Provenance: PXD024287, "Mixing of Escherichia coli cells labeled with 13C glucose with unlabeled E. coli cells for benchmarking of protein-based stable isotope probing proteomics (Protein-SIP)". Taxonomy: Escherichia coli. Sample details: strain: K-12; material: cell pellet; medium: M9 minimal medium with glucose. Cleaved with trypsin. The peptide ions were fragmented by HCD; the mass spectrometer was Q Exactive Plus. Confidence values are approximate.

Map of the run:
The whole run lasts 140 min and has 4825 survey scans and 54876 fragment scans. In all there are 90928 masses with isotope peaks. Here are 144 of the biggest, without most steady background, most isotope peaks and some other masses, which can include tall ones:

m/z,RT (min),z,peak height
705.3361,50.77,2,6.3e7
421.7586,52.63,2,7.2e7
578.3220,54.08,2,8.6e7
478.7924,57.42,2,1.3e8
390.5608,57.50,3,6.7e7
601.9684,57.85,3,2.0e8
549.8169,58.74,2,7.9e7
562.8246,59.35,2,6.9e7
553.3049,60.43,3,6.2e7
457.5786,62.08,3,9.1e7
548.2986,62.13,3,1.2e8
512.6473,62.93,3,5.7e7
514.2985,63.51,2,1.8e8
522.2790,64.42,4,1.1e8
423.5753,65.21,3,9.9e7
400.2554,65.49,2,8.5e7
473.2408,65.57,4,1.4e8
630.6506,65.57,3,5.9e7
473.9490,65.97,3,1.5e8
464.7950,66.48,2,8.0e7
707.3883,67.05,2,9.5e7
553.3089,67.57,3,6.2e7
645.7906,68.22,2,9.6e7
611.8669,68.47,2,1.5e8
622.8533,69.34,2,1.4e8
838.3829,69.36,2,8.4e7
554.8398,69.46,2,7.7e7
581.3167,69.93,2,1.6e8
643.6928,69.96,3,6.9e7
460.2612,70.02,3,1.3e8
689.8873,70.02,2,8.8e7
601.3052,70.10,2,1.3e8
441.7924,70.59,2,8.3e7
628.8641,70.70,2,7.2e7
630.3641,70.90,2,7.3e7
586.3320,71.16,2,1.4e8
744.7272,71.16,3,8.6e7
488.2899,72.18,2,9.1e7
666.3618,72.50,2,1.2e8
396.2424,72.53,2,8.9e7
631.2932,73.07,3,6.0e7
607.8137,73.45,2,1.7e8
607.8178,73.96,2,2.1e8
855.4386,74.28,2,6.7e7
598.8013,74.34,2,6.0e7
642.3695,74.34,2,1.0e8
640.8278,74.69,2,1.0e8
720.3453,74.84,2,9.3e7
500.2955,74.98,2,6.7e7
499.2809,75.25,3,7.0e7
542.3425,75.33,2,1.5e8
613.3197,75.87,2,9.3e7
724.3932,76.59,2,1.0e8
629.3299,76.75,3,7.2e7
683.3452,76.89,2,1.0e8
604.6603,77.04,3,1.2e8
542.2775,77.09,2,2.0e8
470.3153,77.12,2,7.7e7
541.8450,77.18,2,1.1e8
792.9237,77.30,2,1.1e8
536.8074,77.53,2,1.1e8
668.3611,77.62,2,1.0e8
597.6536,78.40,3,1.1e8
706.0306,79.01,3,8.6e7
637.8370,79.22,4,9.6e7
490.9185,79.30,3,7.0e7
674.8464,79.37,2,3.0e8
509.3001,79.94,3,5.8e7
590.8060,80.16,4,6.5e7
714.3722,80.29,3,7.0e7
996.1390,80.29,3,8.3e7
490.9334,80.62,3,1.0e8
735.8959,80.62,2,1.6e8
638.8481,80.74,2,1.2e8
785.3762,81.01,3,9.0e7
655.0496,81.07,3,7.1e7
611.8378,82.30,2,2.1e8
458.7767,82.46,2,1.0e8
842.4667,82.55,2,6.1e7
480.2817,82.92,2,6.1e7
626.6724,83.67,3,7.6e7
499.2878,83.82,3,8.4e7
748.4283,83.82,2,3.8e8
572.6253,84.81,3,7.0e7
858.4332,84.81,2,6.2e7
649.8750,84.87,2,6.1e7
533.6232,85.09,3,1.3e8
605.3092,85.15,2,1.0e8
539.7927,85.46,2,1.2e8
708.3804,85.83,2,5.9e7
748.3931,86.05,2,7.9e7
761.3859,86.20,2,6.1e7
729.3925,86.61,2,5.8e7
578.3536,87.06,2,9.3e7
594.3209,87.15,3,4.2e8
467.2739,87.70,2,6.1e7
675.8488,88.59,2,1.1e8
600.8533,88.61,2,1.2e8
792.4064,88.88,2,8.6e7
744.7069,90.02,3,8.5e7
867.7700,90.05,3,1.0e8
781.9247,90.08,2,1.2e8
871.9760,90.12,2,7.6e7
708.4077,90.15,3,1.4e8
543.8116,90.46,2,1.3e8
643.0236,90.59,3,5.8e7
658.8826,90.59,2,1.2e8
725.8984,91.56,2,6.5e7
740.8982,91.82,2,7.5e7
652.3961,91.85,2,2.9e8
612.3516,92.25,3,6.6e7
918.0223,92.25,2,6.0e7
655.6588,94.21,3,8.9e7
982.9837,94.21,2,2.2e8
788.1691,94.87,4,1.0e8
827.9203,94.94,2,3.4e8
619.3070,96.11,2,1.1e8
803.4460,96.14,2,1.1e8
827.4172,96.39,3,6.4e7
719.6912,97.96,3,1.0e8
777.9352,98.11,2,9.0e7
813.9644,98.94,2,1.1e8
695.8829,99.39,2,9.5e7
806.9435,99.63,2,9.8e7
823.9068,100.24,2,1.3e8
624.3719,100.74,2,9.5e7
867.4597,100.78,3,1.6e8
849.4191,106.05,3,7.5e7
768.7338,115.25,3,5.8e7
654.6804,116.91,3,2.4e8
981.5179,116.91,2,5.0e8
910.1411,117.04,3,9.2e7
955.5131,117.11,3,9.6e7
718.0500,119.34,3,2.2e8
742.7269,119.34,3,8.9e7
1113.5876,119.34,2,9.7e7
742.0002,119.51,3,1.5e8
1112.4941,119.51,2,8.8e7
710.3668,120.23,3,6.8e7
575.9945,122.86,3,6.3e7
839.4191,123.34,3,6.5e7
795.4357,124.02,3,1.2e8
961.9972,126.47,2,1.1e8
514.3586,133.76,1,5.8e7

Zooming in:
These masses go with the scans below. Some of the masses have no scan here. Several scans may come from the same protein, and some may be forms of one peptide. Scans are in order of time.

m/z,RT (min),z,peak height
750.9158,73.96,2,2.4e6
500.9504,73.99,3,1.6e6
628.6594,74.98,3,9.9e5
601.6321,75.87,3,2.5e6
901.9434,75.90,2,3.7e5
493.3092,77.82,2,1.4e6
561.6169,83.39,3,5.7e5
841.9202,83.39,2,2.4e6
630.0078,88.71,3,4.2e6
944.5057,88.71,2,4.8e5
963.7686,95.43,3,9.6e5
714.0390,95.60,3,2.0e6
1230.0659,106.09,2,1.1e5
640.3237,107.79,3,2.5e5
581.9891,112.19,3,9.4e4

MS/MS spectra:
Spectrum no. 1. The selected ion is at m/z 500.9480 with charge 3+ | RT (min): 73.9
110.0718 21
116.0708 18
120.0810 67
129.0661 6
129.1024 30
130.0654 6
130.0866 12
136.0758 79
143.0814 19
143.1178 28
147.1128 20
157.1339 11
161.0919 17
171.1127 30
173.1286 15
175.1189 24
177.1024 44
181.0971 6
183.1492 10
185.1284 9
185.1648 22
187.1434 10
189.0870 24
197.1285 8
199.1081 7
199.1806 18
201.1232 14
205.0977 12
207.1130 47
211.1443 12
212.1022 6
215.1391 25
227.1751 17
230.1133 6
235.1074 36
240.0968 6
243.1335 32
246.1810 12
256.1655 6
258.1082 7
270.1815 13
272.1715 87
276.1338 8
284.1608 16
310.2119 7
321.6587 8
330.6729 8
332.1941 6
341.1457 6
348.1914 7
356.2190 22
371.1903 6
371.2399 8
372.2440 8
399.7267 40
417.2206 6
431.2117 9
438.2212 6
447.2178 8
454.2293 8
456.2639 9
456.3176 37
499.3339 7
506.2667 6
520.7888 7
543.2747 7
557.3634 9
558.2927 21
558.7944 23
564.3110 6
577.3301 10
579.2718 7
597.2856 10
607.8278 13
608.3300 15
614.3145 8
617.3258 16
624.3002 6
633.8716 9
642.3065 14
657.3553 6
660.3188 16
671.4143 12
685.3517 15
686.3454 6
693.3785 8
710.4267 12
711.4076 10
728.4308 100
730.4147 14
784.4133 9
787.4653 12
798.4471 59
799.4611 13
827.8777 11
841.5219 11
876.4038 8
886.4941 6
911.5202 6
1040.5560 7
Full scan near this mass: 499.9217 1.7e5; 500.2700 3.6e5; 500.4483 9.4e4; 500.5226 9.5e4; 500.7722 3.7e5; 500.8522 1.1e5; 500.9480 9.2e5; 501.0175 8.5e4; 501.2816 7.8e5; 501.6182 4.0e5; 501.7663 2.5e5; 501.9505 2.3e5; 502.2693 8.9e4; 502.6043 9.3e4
Assigned peaks: 129.1024 y(1)-H2O; 130.0866 y(1)-NH3; 147.1128 y(1); 161.0919 a(2); 189.0870 b(2); 246.1810 y(2); 270.1815 y(5)-H2O++; 284.1608 b(3)-H2O; 310.2119 int. PLV; 371.1903 int. LEQ; 431.2117 b(4); 456.3176 y(4); 557.3634 y(5); 642.3065 b(6)-H2O; 660.3188 b(6); 671.4143 y(6); 711.4076 y(7)-NH3; 728.4308 y(7); 841.5219 y(8)
ID: STLEQTIGNTPLVK [0.99]
Protein: Cysteine synthase B (cysM, P16703)

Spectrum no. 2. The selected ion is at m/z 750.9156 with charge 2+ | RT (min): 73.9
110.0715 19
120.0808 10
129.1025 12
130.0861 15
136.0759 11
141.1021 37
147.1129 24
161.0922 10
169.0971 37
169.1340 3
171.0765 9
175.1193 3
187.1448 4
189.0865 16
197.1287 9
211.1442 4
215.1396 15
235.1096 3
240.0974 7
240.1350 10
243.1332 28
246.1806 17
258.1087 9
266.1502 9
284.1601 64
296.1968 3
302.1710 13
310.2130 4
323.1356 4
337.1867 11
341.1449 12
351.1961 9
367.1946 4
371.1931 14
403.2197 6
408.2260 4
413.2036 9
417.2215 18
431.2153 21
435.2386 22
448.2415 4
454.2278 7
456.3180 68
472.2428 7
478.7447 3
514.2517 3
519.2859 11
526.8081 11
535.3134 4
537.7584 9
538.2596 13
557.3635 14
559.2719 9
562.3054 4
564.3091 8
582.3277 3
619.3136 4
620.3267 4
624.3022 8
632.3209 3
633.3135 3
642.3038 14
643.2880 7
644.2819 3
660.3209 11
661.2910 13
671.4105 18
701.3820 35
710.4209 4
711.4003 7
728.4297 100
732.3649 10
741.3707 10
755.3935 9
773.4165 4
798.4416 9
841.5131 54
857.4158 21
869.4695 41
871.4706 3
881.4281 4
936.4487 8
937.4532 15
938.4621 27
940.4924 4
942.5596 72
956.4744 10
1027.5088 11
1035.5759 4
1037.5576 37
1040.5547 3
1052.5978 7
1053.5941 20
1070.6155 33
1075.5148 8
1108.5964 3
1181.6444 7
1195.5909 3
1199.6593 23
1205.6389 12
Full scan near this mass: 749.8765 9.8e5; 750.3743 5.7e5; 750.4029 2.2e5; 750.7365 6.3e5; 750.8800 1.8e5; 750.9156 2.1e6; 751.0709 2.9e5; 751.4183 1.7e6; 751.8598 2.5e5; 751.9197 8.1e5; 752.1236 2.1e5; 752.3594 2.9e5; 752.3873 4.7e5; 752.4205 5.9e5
Same neutral mass as scan 1, at another charge and at about the same time. The peaks in common include scan 1's b(6), y(1), y(2), y(4), y(5), y(6), y(7) and y(8).
Assigned peaks: 129.1025 y(1)-H2O; 130.0861 y(1)-NH3; 147.1129 y(1); 161.0922 a(2); 171.0765 b(2)-H2O; 187.1448 int. TL-CO; 189.0865 b(2); 197.1287 int. TL-H2O; 211.1442 int. PL; 215.1396 int. TL; 240.0974 int. EQ-H2O; 243.1332 int. LE; 246.1806 y(2); 258.1087 int. EQ; 284.1601 b(3)-H2O; 302.1710 b(3); 310.2130 int. PLV; 371.1931 int. LEQ; 403.2197 a(4); 413.2036 b(4)-H2O; 431.2153 b(4); 456.3180 y(4); 472.2428 int. TLEQ; 526.8081 y(10)-H2O++; 557.3635 y(5); 559.2719 b(5); 632.3209 a(6); 642.3038 b(6)-H2O; 643.2880 b(6)-NH3; 660.3209 b(6); 671.4105 y(6); 710.4209 y(7)-H2O; 711.4003 y(7)-NH3; 728.4297 y(7); 755.3935 b(7)-H2O; 841.5131 y(8); 942.5596 y(9); 1027.5088 b(10)-H2O; 1052.5978 y(10)-H2O; 1053.5941 y(10)-NH3; 1070.6155 y(10); 1181.6444 y(11)-H2O; 1199.6593 y(11)
ID: STLEQTIGNTPLVK [0.99]
Protein: Cysteine synthase B (cysM, P16703)

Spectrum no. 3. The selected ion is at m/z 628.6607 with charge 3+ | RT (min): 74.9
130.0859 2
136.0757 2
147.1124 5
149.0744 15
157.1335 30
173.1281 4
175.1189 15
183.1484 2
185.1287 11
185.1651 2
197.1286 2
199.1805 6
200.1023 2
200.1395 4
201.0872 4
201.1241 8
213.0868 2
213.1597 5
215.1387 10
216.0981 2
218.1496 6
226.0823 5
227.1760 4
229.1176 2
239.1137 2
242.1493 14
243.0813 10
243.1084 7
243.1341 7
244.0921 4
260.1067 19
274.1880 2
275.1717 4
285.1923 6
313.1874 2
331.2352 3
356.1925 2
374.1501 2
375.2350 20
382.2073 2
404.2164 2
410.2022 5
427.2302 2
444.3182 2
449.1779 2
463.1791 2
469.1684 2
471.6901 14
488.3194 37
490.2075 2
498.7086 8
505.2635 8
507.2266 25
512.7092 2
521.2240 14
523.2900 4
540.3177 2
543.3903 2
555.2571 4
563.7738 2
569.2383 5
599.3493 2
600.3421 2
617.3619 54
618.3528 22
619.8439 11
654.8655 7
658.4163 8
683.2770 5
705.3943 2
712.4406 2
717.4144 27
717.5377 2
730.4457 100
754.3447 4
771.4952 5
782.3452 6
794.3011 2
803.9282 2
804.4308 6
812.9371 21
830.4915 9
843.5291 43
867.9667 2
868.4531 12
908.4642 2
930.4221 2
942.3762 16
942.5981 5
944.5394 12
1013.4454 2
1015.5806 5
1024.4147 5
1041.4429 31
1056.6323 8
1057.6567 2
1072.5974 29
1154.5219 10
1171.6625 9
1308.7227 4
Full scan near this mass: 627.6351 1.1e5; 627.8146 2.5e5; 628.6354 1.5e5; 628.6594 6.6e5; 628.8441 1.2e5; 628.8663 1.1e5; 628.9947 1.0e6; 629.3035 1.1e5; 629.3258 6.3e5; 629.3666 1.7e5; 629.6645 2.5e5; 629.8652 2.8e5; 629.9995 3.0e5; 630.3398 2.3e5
Assigned peaks: 173.1281 int. TV-CO; 175.1189 y(1); 185.1651 int. VI-CO; 197.1286 int. LT-H2O; 199.1805 int. IL-CO; 201.1241 int. TV; 213.1597 int. VI; 215.1387 int. LT; 216.0981 int. NT; 227.1760 int. IL; 239.1137 int. TH; 243.0813 b(2)-NH3; 243.1084 int. QN; 243.1341 int. LE; 260.1067 b(2); 274.1880 y(2); 374.1501 b(3); 375.2350 y(3); 463.1791 b(8)-NH3++; 471.6901 b(8)++; 488.3194 y(4); 512.7092 b(9)-NH3++; 521.2240 b(9)++; 599.3493 y(5)-H2O; 617.3619 y(5); 654.8655 y(11)++; 705.3943 y(12)++; 712.4406 y(6)-H2O; 730.4457 y(6); 803.9282 y(14)-H2O++; 804.4308 y(14)-NH3++; 812.9371 y(14)++; 843.5291 y(7); 867.9667 y(15)-H2O++; 868.4531 y(15)-NH3++; 942.3762 b(8); 942.5981 y(8); 1013.4454 a(9); 1024.4147 b(9)-NH3; 1041.4429 b(9); 1056.6323 y(9); 1154.5219 b(10); 1171.6625 y(10); 1308.7227 y(11)
ID: MQNTTHDNVILELTVR [0.99]
Protein: Acetolactate synthase isozyme 1 small subunit (ilvN, P0ADG0)
Probably mixed in: ALGANLVLTEGAK (2+), giving 147.1124 y(1); 185.1287 b(2); 218.1496 y(2); 242.1493 b(3); 275.1717 y(3); 313.1874 b(4); 404.2164 y(4); 427.2302 b(5); 505.2635 y(5); 540.3177 b(6); 717.4144 y(7); 944.5394 y(9); 1015.5806 y(10); 1072.5974 y(11)

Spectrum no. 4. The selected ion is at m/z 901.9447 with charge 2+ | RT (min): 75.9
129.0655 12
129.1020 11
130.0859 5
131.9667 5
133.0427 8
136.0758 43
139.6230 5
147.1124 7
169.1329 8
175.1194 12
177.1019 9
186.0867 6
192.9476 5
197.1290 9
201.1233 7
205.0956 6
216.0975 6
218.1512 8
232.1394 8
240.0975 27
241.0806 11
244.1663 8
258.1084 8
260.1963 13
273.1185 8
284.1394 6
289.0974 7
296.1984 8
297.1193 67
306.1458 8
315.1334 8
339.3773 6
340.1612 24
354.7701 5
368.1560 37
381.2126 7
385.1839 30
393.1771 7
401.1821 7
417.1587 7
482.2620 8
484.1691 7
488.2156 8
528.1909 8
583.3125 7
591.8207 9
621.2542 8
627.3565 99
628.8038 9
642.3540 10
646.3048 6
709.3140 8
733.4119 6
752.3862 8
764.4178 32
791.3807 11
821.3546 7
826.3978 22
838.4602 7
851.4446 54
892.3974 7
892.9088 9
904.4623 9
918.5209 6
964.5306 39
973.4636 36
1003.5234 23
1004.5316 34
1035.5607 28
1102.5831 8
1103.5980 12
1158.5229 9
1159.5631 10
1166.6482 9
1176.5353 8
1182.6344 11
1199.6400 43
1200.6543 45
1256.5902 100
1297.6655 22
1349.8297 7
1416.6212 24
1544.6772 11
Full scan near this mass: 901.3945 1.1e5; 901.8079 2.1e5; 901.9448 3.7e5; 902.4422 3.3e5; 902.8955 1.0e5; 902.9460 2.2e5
Assigned peaks: 175.1194 y(1); 177.1019 a(2); 186.0867 int. GGA; 205.0956 b(2); 232.1394 y(2); 306.1458 b(3); 417.1587 int. TAED; 488.2156 b(5)-H2O; 583.3125 y(12)-NH3++; 591.8207 y(12)++; 621.2542 b(6); 627.3565 y(7); 764.4178 y(8); 791.3807 y(16)-NH3++; 821.3546 b(8)-H2O; 851.4446 y(9); 964.5306 y(10); 1035.5607 y(11); 1158.5229 b(11)-H2O; 1176.5353 b(11); 1182.6344 y(12); 1297.6655 y(13)
ID: GFTAEDFALSHPGGALGR [0.99]
Protein: Arabinose 5-phosphate isomerase KdsD (kdsD, Q8X9J0)

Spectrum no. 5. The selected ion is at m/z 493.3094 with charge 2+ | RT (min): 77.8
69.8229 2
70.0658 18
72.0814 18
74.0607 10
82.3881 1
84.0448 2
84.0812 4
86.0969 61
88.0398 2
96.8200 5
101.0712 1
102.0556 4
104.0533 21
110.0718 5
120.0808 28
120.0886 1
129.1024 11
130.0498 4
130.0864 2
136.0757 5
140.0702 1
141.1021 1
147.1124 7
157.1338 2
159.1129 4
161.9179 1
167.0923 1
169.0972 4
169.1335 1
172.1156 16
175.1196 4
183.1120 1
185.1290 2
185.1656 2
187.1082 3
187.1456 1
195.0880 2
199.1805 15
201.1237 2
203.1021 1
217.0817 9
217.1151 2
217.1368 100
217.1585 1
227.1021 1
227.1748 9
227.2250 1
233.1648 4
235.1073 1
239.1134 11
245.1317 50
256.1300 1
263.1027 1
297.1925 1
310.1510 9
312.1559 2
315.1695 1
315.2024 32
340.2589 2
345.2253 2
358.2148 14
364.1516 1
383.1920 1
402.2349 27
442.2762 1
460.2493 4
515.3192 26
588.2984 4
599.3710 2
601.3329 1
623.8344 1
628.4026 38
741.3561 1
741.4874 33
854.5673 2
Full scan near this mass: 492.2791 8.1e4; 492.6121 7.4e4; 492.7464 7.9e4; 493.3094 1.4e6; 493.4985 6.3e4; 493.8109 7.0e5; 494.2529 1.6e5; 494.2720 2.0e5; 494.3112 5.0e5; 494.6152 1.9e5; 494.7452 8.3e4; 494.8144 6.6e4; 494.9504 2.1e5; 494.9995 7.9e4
Assigned peaks: 70.0658 immonium P; 84.0812 immonium K-NH3; 86.0969 immonium L/I; 104.0533 immonium M; 129.1024 y(1)-H2O; 130.0864 y(1)-NH3; 141.1021 int. PA-CO; 147.1124 y(1); 169.0972 int. PA; 199.1805 int. LI-CO; 201.1237 y(2)-NH3; 217.1368 a(2); 227.1748 int. LI; 245.1317 b(2); 256.1300 int. SPA; 297.1925 y(3)-H2O; 315.2024 y(3); 340.2589 int. LIL; 358.2148 b(3); 402.2349 y(4); 515.3192 y(5); 628.4026 y(6); 741.4874 y(7); 854.5673 y(8)
ID: MLILISPAK [0.99]
Protein: DNA-binding and peroxide stress resistance protein YaaA (yaaA, P0A8I3)

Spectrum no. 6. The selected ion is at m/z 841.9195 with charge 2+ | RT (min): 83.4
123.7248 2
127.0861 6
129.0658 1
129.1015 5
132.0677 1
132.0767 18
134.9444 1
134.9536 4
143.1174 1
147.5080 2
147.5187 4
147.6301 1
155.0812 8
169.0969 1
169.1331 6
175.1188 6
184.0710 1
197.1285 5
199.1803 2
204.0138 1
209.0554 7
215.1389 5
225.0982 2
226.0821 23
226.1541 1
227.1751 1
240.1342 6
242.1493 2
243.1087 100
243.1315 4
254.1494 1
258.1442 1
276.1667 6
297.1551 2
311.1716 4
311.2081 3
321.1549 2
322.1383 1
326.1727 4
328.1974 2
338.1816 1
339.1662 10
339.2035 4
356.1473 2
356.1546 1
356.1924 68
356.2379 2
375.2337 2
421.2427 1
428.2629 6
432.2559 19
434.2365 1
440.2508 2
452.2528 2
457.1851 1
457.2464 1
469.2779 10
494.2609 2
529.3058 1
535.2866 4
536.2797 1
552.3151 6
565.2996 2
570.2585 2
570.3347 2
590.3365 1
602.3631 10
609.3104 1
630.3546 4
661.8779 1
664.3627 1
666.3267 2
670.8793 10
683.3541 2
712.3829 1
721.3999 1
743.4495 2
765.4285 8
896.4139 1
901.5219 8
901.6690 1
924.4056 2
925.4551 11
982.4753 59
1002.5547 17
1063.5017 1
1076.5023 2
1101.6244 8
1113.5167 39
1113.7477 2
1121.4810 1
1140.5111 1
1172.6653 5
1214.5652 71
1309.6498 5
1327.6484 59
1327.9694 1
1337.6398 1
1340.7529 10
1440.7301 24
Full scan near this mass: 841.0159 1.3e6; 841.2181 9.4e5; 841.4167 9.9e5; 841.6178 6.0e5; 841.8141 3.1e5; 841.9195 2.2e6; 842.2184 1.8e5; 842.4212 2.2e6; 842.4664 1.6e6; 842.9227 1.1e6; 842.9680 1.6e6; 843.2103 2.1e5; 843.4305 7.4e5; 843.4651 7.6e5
Assigned peaks: 175.1188 y(1); 197.1285 int. LT-H2O; 199.1803 int. IL-CO; 215.1389 int. LT; 225.0982 b(2)-H2O; 226.0821 b(2)-NH3; 227.1751 int. IL; 240.1342 int. GVT-H2O; 242.1493 int. QI; 243.1087 b(2); 258.1442 int. GVT; 276.1667 y(2); 328.1974 a(3); 338.1816 b(3)-H2O; 339.1662 b(3)-NH3; 356.1924 b(3); 375.2337 y(3); 432.2559 y(4); 452.2528 b(4)-NH3; 469.2779 b(4); 552.3151 b(5)-H2O; 602.3631 y(6); 683.3541 b(6)-H2O; 765.4285 y(7); 925.4551 y(8); 982.4753 y(9); 1113.5167 y(10); 1121.4810 b(10)-NH3; 1214.5652 y(11); 1309.6498 y(12)-H2O; 1327.6484 y(12); 1440.7301 y(13)
ID: NQILTMGC(+57.02)YGIGVTR [0.99]
Protein: Proline--tRNA ligase (proS, P16659)
Probably mixed in: ELTPAAVTGTLTTPVGR (2+), giving 243.1315 b(2); 428.2629 y(4); 529.3058 y(5); 630.3546 y(6); 1002.5547 y(10); 1101.6244 y(11); 1172.6653 y(12); 1340.7529 y(14)

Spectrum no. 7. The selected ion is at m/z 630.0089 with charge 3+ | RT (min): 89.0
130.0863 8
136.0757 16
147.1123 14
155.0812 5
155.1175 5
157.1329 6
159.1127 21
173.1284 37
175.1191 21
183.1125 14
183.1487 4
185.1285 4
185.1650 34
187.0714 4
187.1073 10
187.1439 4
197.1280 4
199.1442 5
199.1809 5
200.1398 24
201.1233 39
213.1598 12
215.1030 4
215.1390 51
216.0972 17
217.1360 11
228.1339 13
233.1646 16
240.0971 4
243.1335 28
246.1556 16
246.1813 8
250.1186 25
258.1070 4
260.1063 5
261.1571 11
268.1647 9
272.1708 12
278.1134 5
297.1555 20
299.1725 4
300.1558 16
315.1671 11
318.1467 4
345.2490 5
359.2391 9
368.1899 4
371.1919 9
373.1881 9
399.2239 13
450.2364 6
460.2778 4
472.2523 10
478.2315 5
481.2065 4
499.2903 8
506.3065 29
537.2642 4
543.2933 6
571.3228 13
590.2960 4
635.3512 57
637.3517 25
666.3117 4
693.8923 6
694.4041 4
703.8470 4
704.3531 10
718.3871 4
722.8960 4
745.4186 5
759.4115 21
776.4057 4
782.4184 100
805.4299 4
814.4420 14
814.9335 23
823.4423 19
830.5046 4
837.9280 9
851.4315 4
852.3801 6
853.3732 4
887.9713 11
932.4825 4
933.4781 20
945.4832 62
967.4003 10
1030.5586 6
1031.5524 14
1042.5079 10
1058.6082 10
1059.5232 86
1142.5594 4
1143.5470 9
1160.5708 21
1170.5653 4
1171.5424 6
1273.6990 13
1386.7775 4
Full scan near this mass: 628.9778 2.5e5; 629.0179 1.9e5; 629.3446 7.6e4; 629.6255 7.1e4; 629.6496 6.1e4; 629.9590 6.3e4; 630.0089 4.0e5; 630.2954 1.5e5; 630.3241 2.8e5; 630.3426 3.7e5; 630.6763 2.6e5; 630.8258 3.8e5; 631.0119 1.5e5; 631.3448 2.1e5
Assigned peaks: 130.0863 y(1)-NH3; 147.1123 y(1); 173.1284 y(3)++; 215.1390 a(2); 243.1335 b(2); 246.1813 y(2); 345.2490 y(3); 371.1919 b(3); 373.1881 int. QMI; 460.2778 y(4); 637.3517 y(11)++; 693.8923 y(12)++; 759.4115 y(13)++; 814.4420 y(14)-H2O++; 814.9335 y(14)-NH3++; 823.4423 y(14)++; 830.5046 y(7); 887.9713 y(15)++; 1058.6082 y(9); 1273.6990 y(11); 1386.7775 y(12)
ID: LEQMISQIDKLEDVVK [0.99]
Protein: Acetolactate synthase isozyme 1 small subunit (ilvN, P0ADG0)
Probably mixed in: VTNYFEFIAR (2+), giving 175.1191 y(1); 201.1233 b(2); 246.1556 y(2); 315.1671 b(3); 359.2391 y(3); 478.2315 b(4); 506.3065 y(4); 635.3512 y(5); 782.4184 y(6); 945.4832 y(7); 1059.5232 y(8); 1160.5708 y(9)

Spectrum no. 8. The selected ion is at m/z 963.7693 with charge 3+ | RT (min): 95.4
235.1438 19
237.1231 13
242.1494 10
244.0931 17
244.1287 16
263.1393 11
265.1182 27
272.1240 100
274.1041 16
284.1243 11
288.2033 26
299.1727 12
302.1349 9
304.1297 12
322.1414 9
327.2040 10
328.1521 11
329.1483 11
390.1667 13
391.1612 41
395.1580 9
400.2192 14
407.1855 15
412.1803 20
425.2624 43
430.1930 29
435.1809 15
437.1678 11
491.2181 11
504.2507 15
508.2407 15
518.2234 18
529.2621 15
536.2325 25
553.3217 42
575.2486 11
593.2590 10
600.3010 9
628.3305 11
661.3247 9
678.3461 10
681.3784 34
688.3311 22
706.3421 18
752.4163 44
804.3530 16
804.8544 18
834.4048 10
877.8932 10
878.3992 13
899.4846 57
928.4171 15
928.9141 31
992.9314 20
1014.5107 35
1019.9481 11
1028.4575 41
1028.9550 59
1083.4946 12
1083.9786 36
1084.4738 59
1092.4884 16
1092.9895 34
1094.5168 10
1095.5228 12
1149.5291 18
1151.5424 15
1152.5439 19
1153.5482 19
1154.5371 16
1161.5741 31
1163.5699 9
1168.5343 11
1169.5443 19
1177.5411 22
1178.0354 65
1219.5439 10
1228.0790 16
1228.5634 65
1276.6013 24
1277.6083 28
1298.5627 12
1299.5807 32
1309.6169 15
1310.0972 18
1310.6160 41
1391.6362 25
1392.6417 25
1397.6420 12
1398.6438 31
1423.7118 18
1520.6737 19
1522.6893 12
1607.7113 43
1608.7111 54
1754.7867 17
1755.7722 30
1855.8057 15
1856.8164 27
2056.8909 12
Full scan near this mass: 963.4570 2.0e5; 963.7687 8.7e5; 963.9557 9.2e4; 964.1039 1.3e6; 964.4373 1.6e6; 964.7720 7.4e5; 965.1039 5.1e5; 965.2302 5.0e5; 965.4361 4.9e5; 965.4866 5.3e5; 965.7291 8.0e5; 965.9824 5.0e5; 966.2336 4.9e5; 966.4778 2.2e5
Assigned peaks: 235.1438 int. VY-CO; 237.1231 int. YT-CO; 242.1494 int. LQ; 244.1287 a(3); 263.1393 int. VY; 265.1182 int. YT; 272.1240 b(3); 284.1243 int. AET-H2O; 288.2033 y(2); 299.1727 int. GLQ; 302.1349 int. AET; 304.1297 int. YTG-H2O; 322.1414 int. YTG; 329.1483 int. QAE; 400.2192 int. TGLQ; 425.2624 y(3); 430.1930 int. QAET; 508.2407 a(5); 518.2234 b(5)-H2O; 536.2325 b(5); 553.3217 y(4); 575.2486 b(6)-H2O; 593.2590 b(6); 678.3461 a(7); 681.3784 y(5); 688.3311 b(7)-H2O; 706.3421 b(7); 752.4163 y(6); 804.3530 y(13)++; 804.8544 y(13)++ 13C; 834.4048 b(8); 877.8932 y(14)++; 878.3992 y(14)++ 13C; 899.4846 y(7); 928.4171 y(15)++; 928.9141 y(15)++ 13C; 992.9314 y(16)++; 1014.5107 y(8); 1019.9481 y(17)-NH3++; 1028.4575 y(17)++; 1028.9550 y(17)++ 13C; 1083.4946 y(18)-H2O++; 1083.9786 y(18)-NH3++; 1084.4738 y(18)-NH3++ 13C; 1092.4884 y(18)++; 1092.9895 y(18)++ 13C; 1161.5741 y(9); 1168.5343 y(20)-H2O++; 1177.5411 y(20)++; 1219.5439 y(21)-NH3++; 1228.0790 y(21)++; 1276.6013 y(10); 1277.6083 y(10) 13C; 1391.6362 y(11); 1392.6417 y(11) 13C; 1520.6737 y(12); 1607.7113 y(13); 1608.7111 y(13) 13C; 1754.7867 y(14); 1855.8057 y(15); 1856.8164 y(15) 13C
ID: GDVYTGLQAETFSEDDFDFAQQHLR [0.99]
Protein: DNA-binding and peroxide stress resistance protein YaaA (yaaA, P0A8I3)

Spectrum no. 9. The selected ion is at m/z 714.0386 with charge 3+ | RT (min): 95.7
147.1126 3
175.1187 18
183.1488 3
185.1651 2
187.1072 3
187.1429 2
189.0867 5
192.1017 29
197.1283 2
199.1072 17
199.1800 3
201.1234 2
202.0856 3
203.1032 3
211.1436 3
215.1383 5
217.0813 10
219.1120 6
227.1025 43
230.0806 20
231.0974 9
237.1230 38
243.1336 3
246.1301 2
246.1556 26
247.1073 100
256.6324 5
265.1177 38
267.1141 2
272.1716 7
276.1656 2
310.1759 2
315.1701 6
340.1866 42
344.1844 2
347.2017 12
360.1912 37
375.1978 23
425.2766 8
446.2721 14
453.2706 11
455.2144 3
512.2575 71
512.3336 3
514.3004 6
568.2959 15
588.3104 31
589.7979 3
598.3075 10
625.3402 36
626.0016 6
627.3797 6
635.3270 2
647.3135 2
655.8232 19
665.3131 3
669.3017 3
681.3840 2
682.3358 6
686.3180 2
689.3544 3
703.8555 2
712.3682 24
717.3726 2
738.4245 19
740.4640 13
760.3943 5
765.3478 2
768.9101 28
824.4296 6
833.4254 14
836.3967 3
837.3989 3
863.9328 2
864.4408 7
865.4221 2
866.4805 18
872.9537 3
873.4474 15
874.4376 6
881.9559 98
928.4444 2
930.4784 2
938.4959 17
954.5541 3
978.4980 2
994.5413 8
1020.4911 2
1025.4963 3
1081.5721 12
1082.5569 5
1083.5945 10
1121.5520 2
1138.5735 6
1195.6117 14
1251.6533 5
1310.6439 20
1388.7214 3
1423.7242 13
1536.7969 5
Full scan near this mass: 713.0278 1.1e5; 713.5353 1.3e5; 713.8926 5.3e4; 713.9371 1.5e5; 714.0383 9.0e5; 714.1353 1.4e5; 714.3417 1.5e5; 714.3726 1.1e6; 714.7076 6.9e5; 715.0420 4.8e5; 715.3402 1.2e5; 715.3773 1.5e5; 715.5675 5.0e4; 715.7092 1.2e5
Assigned peaks: 175.1187 y(1); 183.1488 int. LP-CO; 187.1429 int. TL-CO; 197.1283 int. TL-H2O; 199.1072 int. PE-CO; 211.1436 int. LP; 215.1383 int. TL; 227.1025 int. PE; 237.1230 a(2); 243.1336 int. EL; 246.1556 y(2); 247.1073 b(2)-H2O; 256.6324 y(4)++; 265.1177 b(2); 340.1866 int. LPE; 360.1912 b(3)-H2O; 375.1978 y(3); 453.2706 int. LPEL; 512.2575 y(4); 568.2959 int. PELLD; 588.3104 y(15)+++; 589.7979 y(10)-NH3++; 598.3075 y(10)++; 625.3402 y(5); 626.0016 y(16)+++; 647.3135 y(11)-NH3++; 655.8232 y(11)++; 682.3358 int. PELLDN; 703.8555 y(12)-NH3++; 712.3682 y(12)++; 717.3726 b(6); 738.4245 y(6); 760.3943 y(13)-NH3++; 768.9101 y(13)++; 824.4296 y(14)-H2O++; 833.4254 y(14)++; 866.4805 y(7); 872.9537 y(15)-H2O++; 873.4474 y(15)-NH3++; 881.9559 y(15)++; 938.4959 y(16)++; 994.5413 y(8); 1081.5721 y(9); 1195.6117 y(10); 1310.6439 y(11); 1423.7242 y(12); 1536.7969 y(13)
ID: YTLPELLDNSQQLIHEAR [0.99]
Protein: DNA-binding and peroxide stress resistance protein YaaA (yaaA, P0A8I3)

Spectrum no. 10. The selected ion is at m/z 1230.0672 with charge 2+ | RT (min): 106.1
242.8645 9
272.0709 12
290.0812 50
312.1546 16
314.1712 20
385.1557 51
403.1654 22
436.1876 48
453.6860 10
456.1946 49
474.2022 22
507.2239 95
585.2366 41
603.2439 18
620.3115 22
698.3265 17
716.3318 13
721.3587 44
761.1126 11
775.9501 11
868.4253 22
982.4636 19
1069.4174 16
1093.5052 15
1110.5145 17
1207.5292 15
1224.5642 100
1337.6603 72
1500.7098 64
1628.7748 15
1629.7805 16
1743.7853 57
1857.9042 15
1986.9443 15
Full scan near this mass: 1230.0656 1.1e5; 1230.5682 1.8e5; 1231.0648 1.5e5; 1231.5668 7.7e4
Assigned peaks: 272.0709 b(2)-H2O; 290.0812 b(2); 314.1712 int. LAE; 385.1557 b(3)-H2O; 403.1654 b(3); 436.1876 y(3); 456.1946 b(4)-H2O; 474.2022 b(4); 507.2239 y(4); 585.2366 b(5)-H2O; 603.2439 b(5); 620.3115 y(5); 698.3265 b(6)-H2O; 716.3318 b(6); 721.3587 y(6); 868.4253 y(7); 982.4636 y(8); 1093.5052 y(9)-NH3; 1110.5145 y(9); 1207.5292 y(10)-NH3; 1224.5642 y(10); 1337.6603 y(11); 1500.7098 y(12); 1628.7748 y(13); 1629.7805 y(13) 13C; 1743.7853 y(14)
ID: EC(+57.02)LAELDQYINQNFTLAC(+57.02)EK [0.99]
Protein: Arabinose 5-phosphate isomerase KdsD (kdsD, Q8X9J0)

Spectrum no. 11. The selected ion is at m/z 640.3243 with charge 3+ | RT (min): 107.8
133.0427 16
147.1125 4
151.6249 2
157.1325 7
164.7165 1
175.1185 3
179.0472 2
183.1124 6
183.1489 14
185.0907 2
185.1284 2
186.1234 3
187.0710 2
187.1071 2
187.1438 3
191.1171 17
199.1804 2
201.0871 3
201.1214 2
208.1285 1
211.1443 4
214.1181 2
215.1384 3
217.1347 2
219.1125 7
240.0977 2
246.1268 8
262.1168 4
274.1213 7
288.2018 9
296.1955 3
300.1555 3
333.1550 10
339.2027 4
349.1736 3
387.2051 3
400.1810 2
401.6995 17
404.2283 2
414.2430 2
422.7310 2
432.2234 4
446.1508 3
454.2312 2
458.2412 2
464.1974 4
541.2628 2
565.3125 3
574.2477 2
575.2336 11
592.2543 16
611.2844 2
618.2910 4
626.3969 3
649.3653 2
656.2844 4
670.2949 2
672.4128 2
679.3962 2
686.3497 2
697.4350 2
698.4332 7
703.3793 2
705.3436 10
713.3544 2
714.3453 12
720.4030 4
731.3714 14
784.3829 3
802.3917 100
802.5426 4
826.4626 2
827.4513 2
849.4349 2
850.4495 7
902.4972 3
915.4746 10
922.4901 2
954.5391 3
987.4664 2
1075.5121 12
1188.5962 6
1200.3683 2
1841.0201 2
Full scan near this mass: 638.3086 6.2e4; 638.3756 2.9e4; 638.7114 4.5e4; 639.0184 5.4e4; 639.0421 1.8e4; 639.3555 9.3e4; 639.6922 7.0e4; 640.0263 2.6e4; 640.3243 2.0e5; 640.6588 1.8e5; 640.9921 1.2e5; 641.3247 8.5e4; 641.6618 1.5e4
Assigned peaks: 133.0427 immonium C(cam); 147.1125 y(1); 183.1489 int. LP-CO; 186.1234 int. NV-CO; 187.0710 int. EG; 191.1171 a(2); 211.1443 int. LP; 214.1181 int. NV; 219.1125 b(2); 246.1268 int. LC(+57.02)-CO; 262.1168 int. FN; 274.1213 int. LC(+57.02); 300.1555 int. EGI; 333.1550 b(3); 339.2027 int. PIQ; 349.1736 y(3); 387.2051 int. ILC(+57.02); 400.1810 int. NVEG; 401.6995 y(7)++; 404.2283 a(4); 432.2234 b(4); 446.1508 int. QDSD; 454.2312 int. PIQD; 458.2412 y(8)++; 464.1974 y(4); 541.2628 int. PIQDS; 574.2477 y(5)-H2O; 575.2336 y(5)-NH3; 592.2543 y(5); 618.2910 b(6); 656.2844 int. PIQDSD; 703.3793 a(7); 705.3436 y(6); 713.3544 b(7)-H2O; 714.3453 b(7)-NH3; 731.3714 b(7); 784.3829 y(7)-H2O; 802.3917 y(7); 915.4746 y(8); 987.4664 b(9)-NH3; 1075.5121 y(9); 1188.5962 y(10)
ID: AFNVEGILC(+57.02)LPIQDSDK [0.99]
Protein: Acetolactate synthase isozyme 1 small subunit (ilvN, P0ADG0)

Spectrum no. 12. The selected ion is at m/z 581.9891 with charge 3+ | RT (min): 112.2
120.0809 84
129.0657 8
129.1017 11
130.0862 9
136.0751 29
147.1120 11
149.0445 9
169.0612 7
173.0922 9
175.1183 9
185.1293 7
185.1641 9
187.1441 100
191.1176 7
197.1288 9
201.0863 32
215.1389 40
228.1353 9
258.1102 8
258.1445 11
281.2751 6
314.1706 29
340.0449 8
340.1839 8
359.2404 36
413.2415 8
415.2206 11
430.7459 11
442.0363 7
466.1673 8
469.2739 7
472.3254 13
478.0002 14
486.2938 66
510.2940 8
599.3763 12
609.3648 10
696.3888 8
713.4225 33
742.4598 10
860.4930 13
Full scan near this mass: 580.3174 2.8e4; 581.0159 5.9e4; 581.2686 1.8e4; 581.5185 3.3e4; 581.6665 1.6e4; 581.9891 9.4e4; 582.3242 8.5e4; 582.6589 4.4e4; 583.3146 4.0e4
Assigned peaks: 120.0809 immonium F; 129.1017 y(1)-H2O; 130.0862 y(1)-NH3; 147.1120 y(1); 173.0922 int. AE-CO; 185.1293 int. IA; 187.1441 a(2); 197.1288 b(2)-H2O; 201.0863 int. AE; 215.1389 b(2); 228.1353 int. NL; 258.1102 int. EQ; 258.1445 y(2)-H2O; 314.1706 int. IAE; 413.2415 int. AELV; 415.2206 b(4); 430.7459 y(7)++; 469.2739 y(4)-NH3; 486.2938 y(4); 510.2940 b(5)-H2O; 599.3763 y(5); 609.3648 b(6)-H2O; 696.3888 y(6)-NH3; 713.4225 y(6); 860.4930 y(7)
ID: TIAELVEQFNLPIEK [0.99]
Protein: Proline--tRNA ligase (proS, P16659)

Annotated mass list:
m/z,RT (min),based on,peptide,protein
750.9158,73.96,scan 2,STLEQTIGNTPLVK,cysM
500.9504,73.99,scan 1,STLEQTIGNTPLVK,cysM
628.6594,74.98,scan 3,MQNTTHDNVILELTVR,ilvN
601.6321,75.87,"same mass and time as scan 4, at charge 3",GFTAEDFALSHPGGALGR,kdsD
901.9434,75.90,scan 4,GFTAEDFALSHPGGALGR,kdsD
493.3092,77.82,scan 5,MLILISPAK,yaaA
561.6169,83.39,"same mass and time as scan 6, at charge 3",NQILTMGC(+57.02)YGIGVTR,proS
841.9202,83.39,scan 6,NQILTMGC(+57.02)YGIGVTR,proS
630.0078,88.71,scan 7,LEQMISQIDKLEDVVK,ilvN
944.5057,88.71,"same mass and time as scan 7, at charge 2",LEQMISQIDKLEDVVK,ilvN
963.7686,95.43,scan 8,GDVYTGLQAETFSEDDFDFAQQHLR,yaaA
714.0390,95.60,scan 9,YTLPELLDNSQQLIHEAR,yaaA
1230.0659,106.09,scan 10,EC(+57.02)LAELDQYINQNFTLAC(+57.02)EK,kdsD
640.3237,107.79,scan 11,AFNVEGILC(+57.02)LPIQDSDK,ilvN
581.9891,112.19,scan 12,TIAELVEQFNLPIEK,proS

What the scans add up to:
- Scans 3, 7 and 11: 3 peptides of Acetolactate synthase isozyme 1 small subunit (ilvN, P0ADG0). These scans cover residues 1-16, 33-49 and 62-77 of its 96 residues.
- Scans 4 and 10: 2 peptides of Arabinose 5-phosphate isomerase KdsD (kdsD, Q8X9J0). These scans cover residues 25-44 and 183-200 of its 328 residues.
- Scans 5, 8 and 9: 3 peptides of DNA-binding and peroxide stress resistance protein YaaA (yaaA, P0A8I3). These scans cover residues 1-9, 22-39 and 85-109 of its 258 residues.
- Scans 6 and 12: 2 peptides of Proline--tRNA ligase (proS, P16659). These scans cover residues 262-276 and 436-450 of its 572 residues.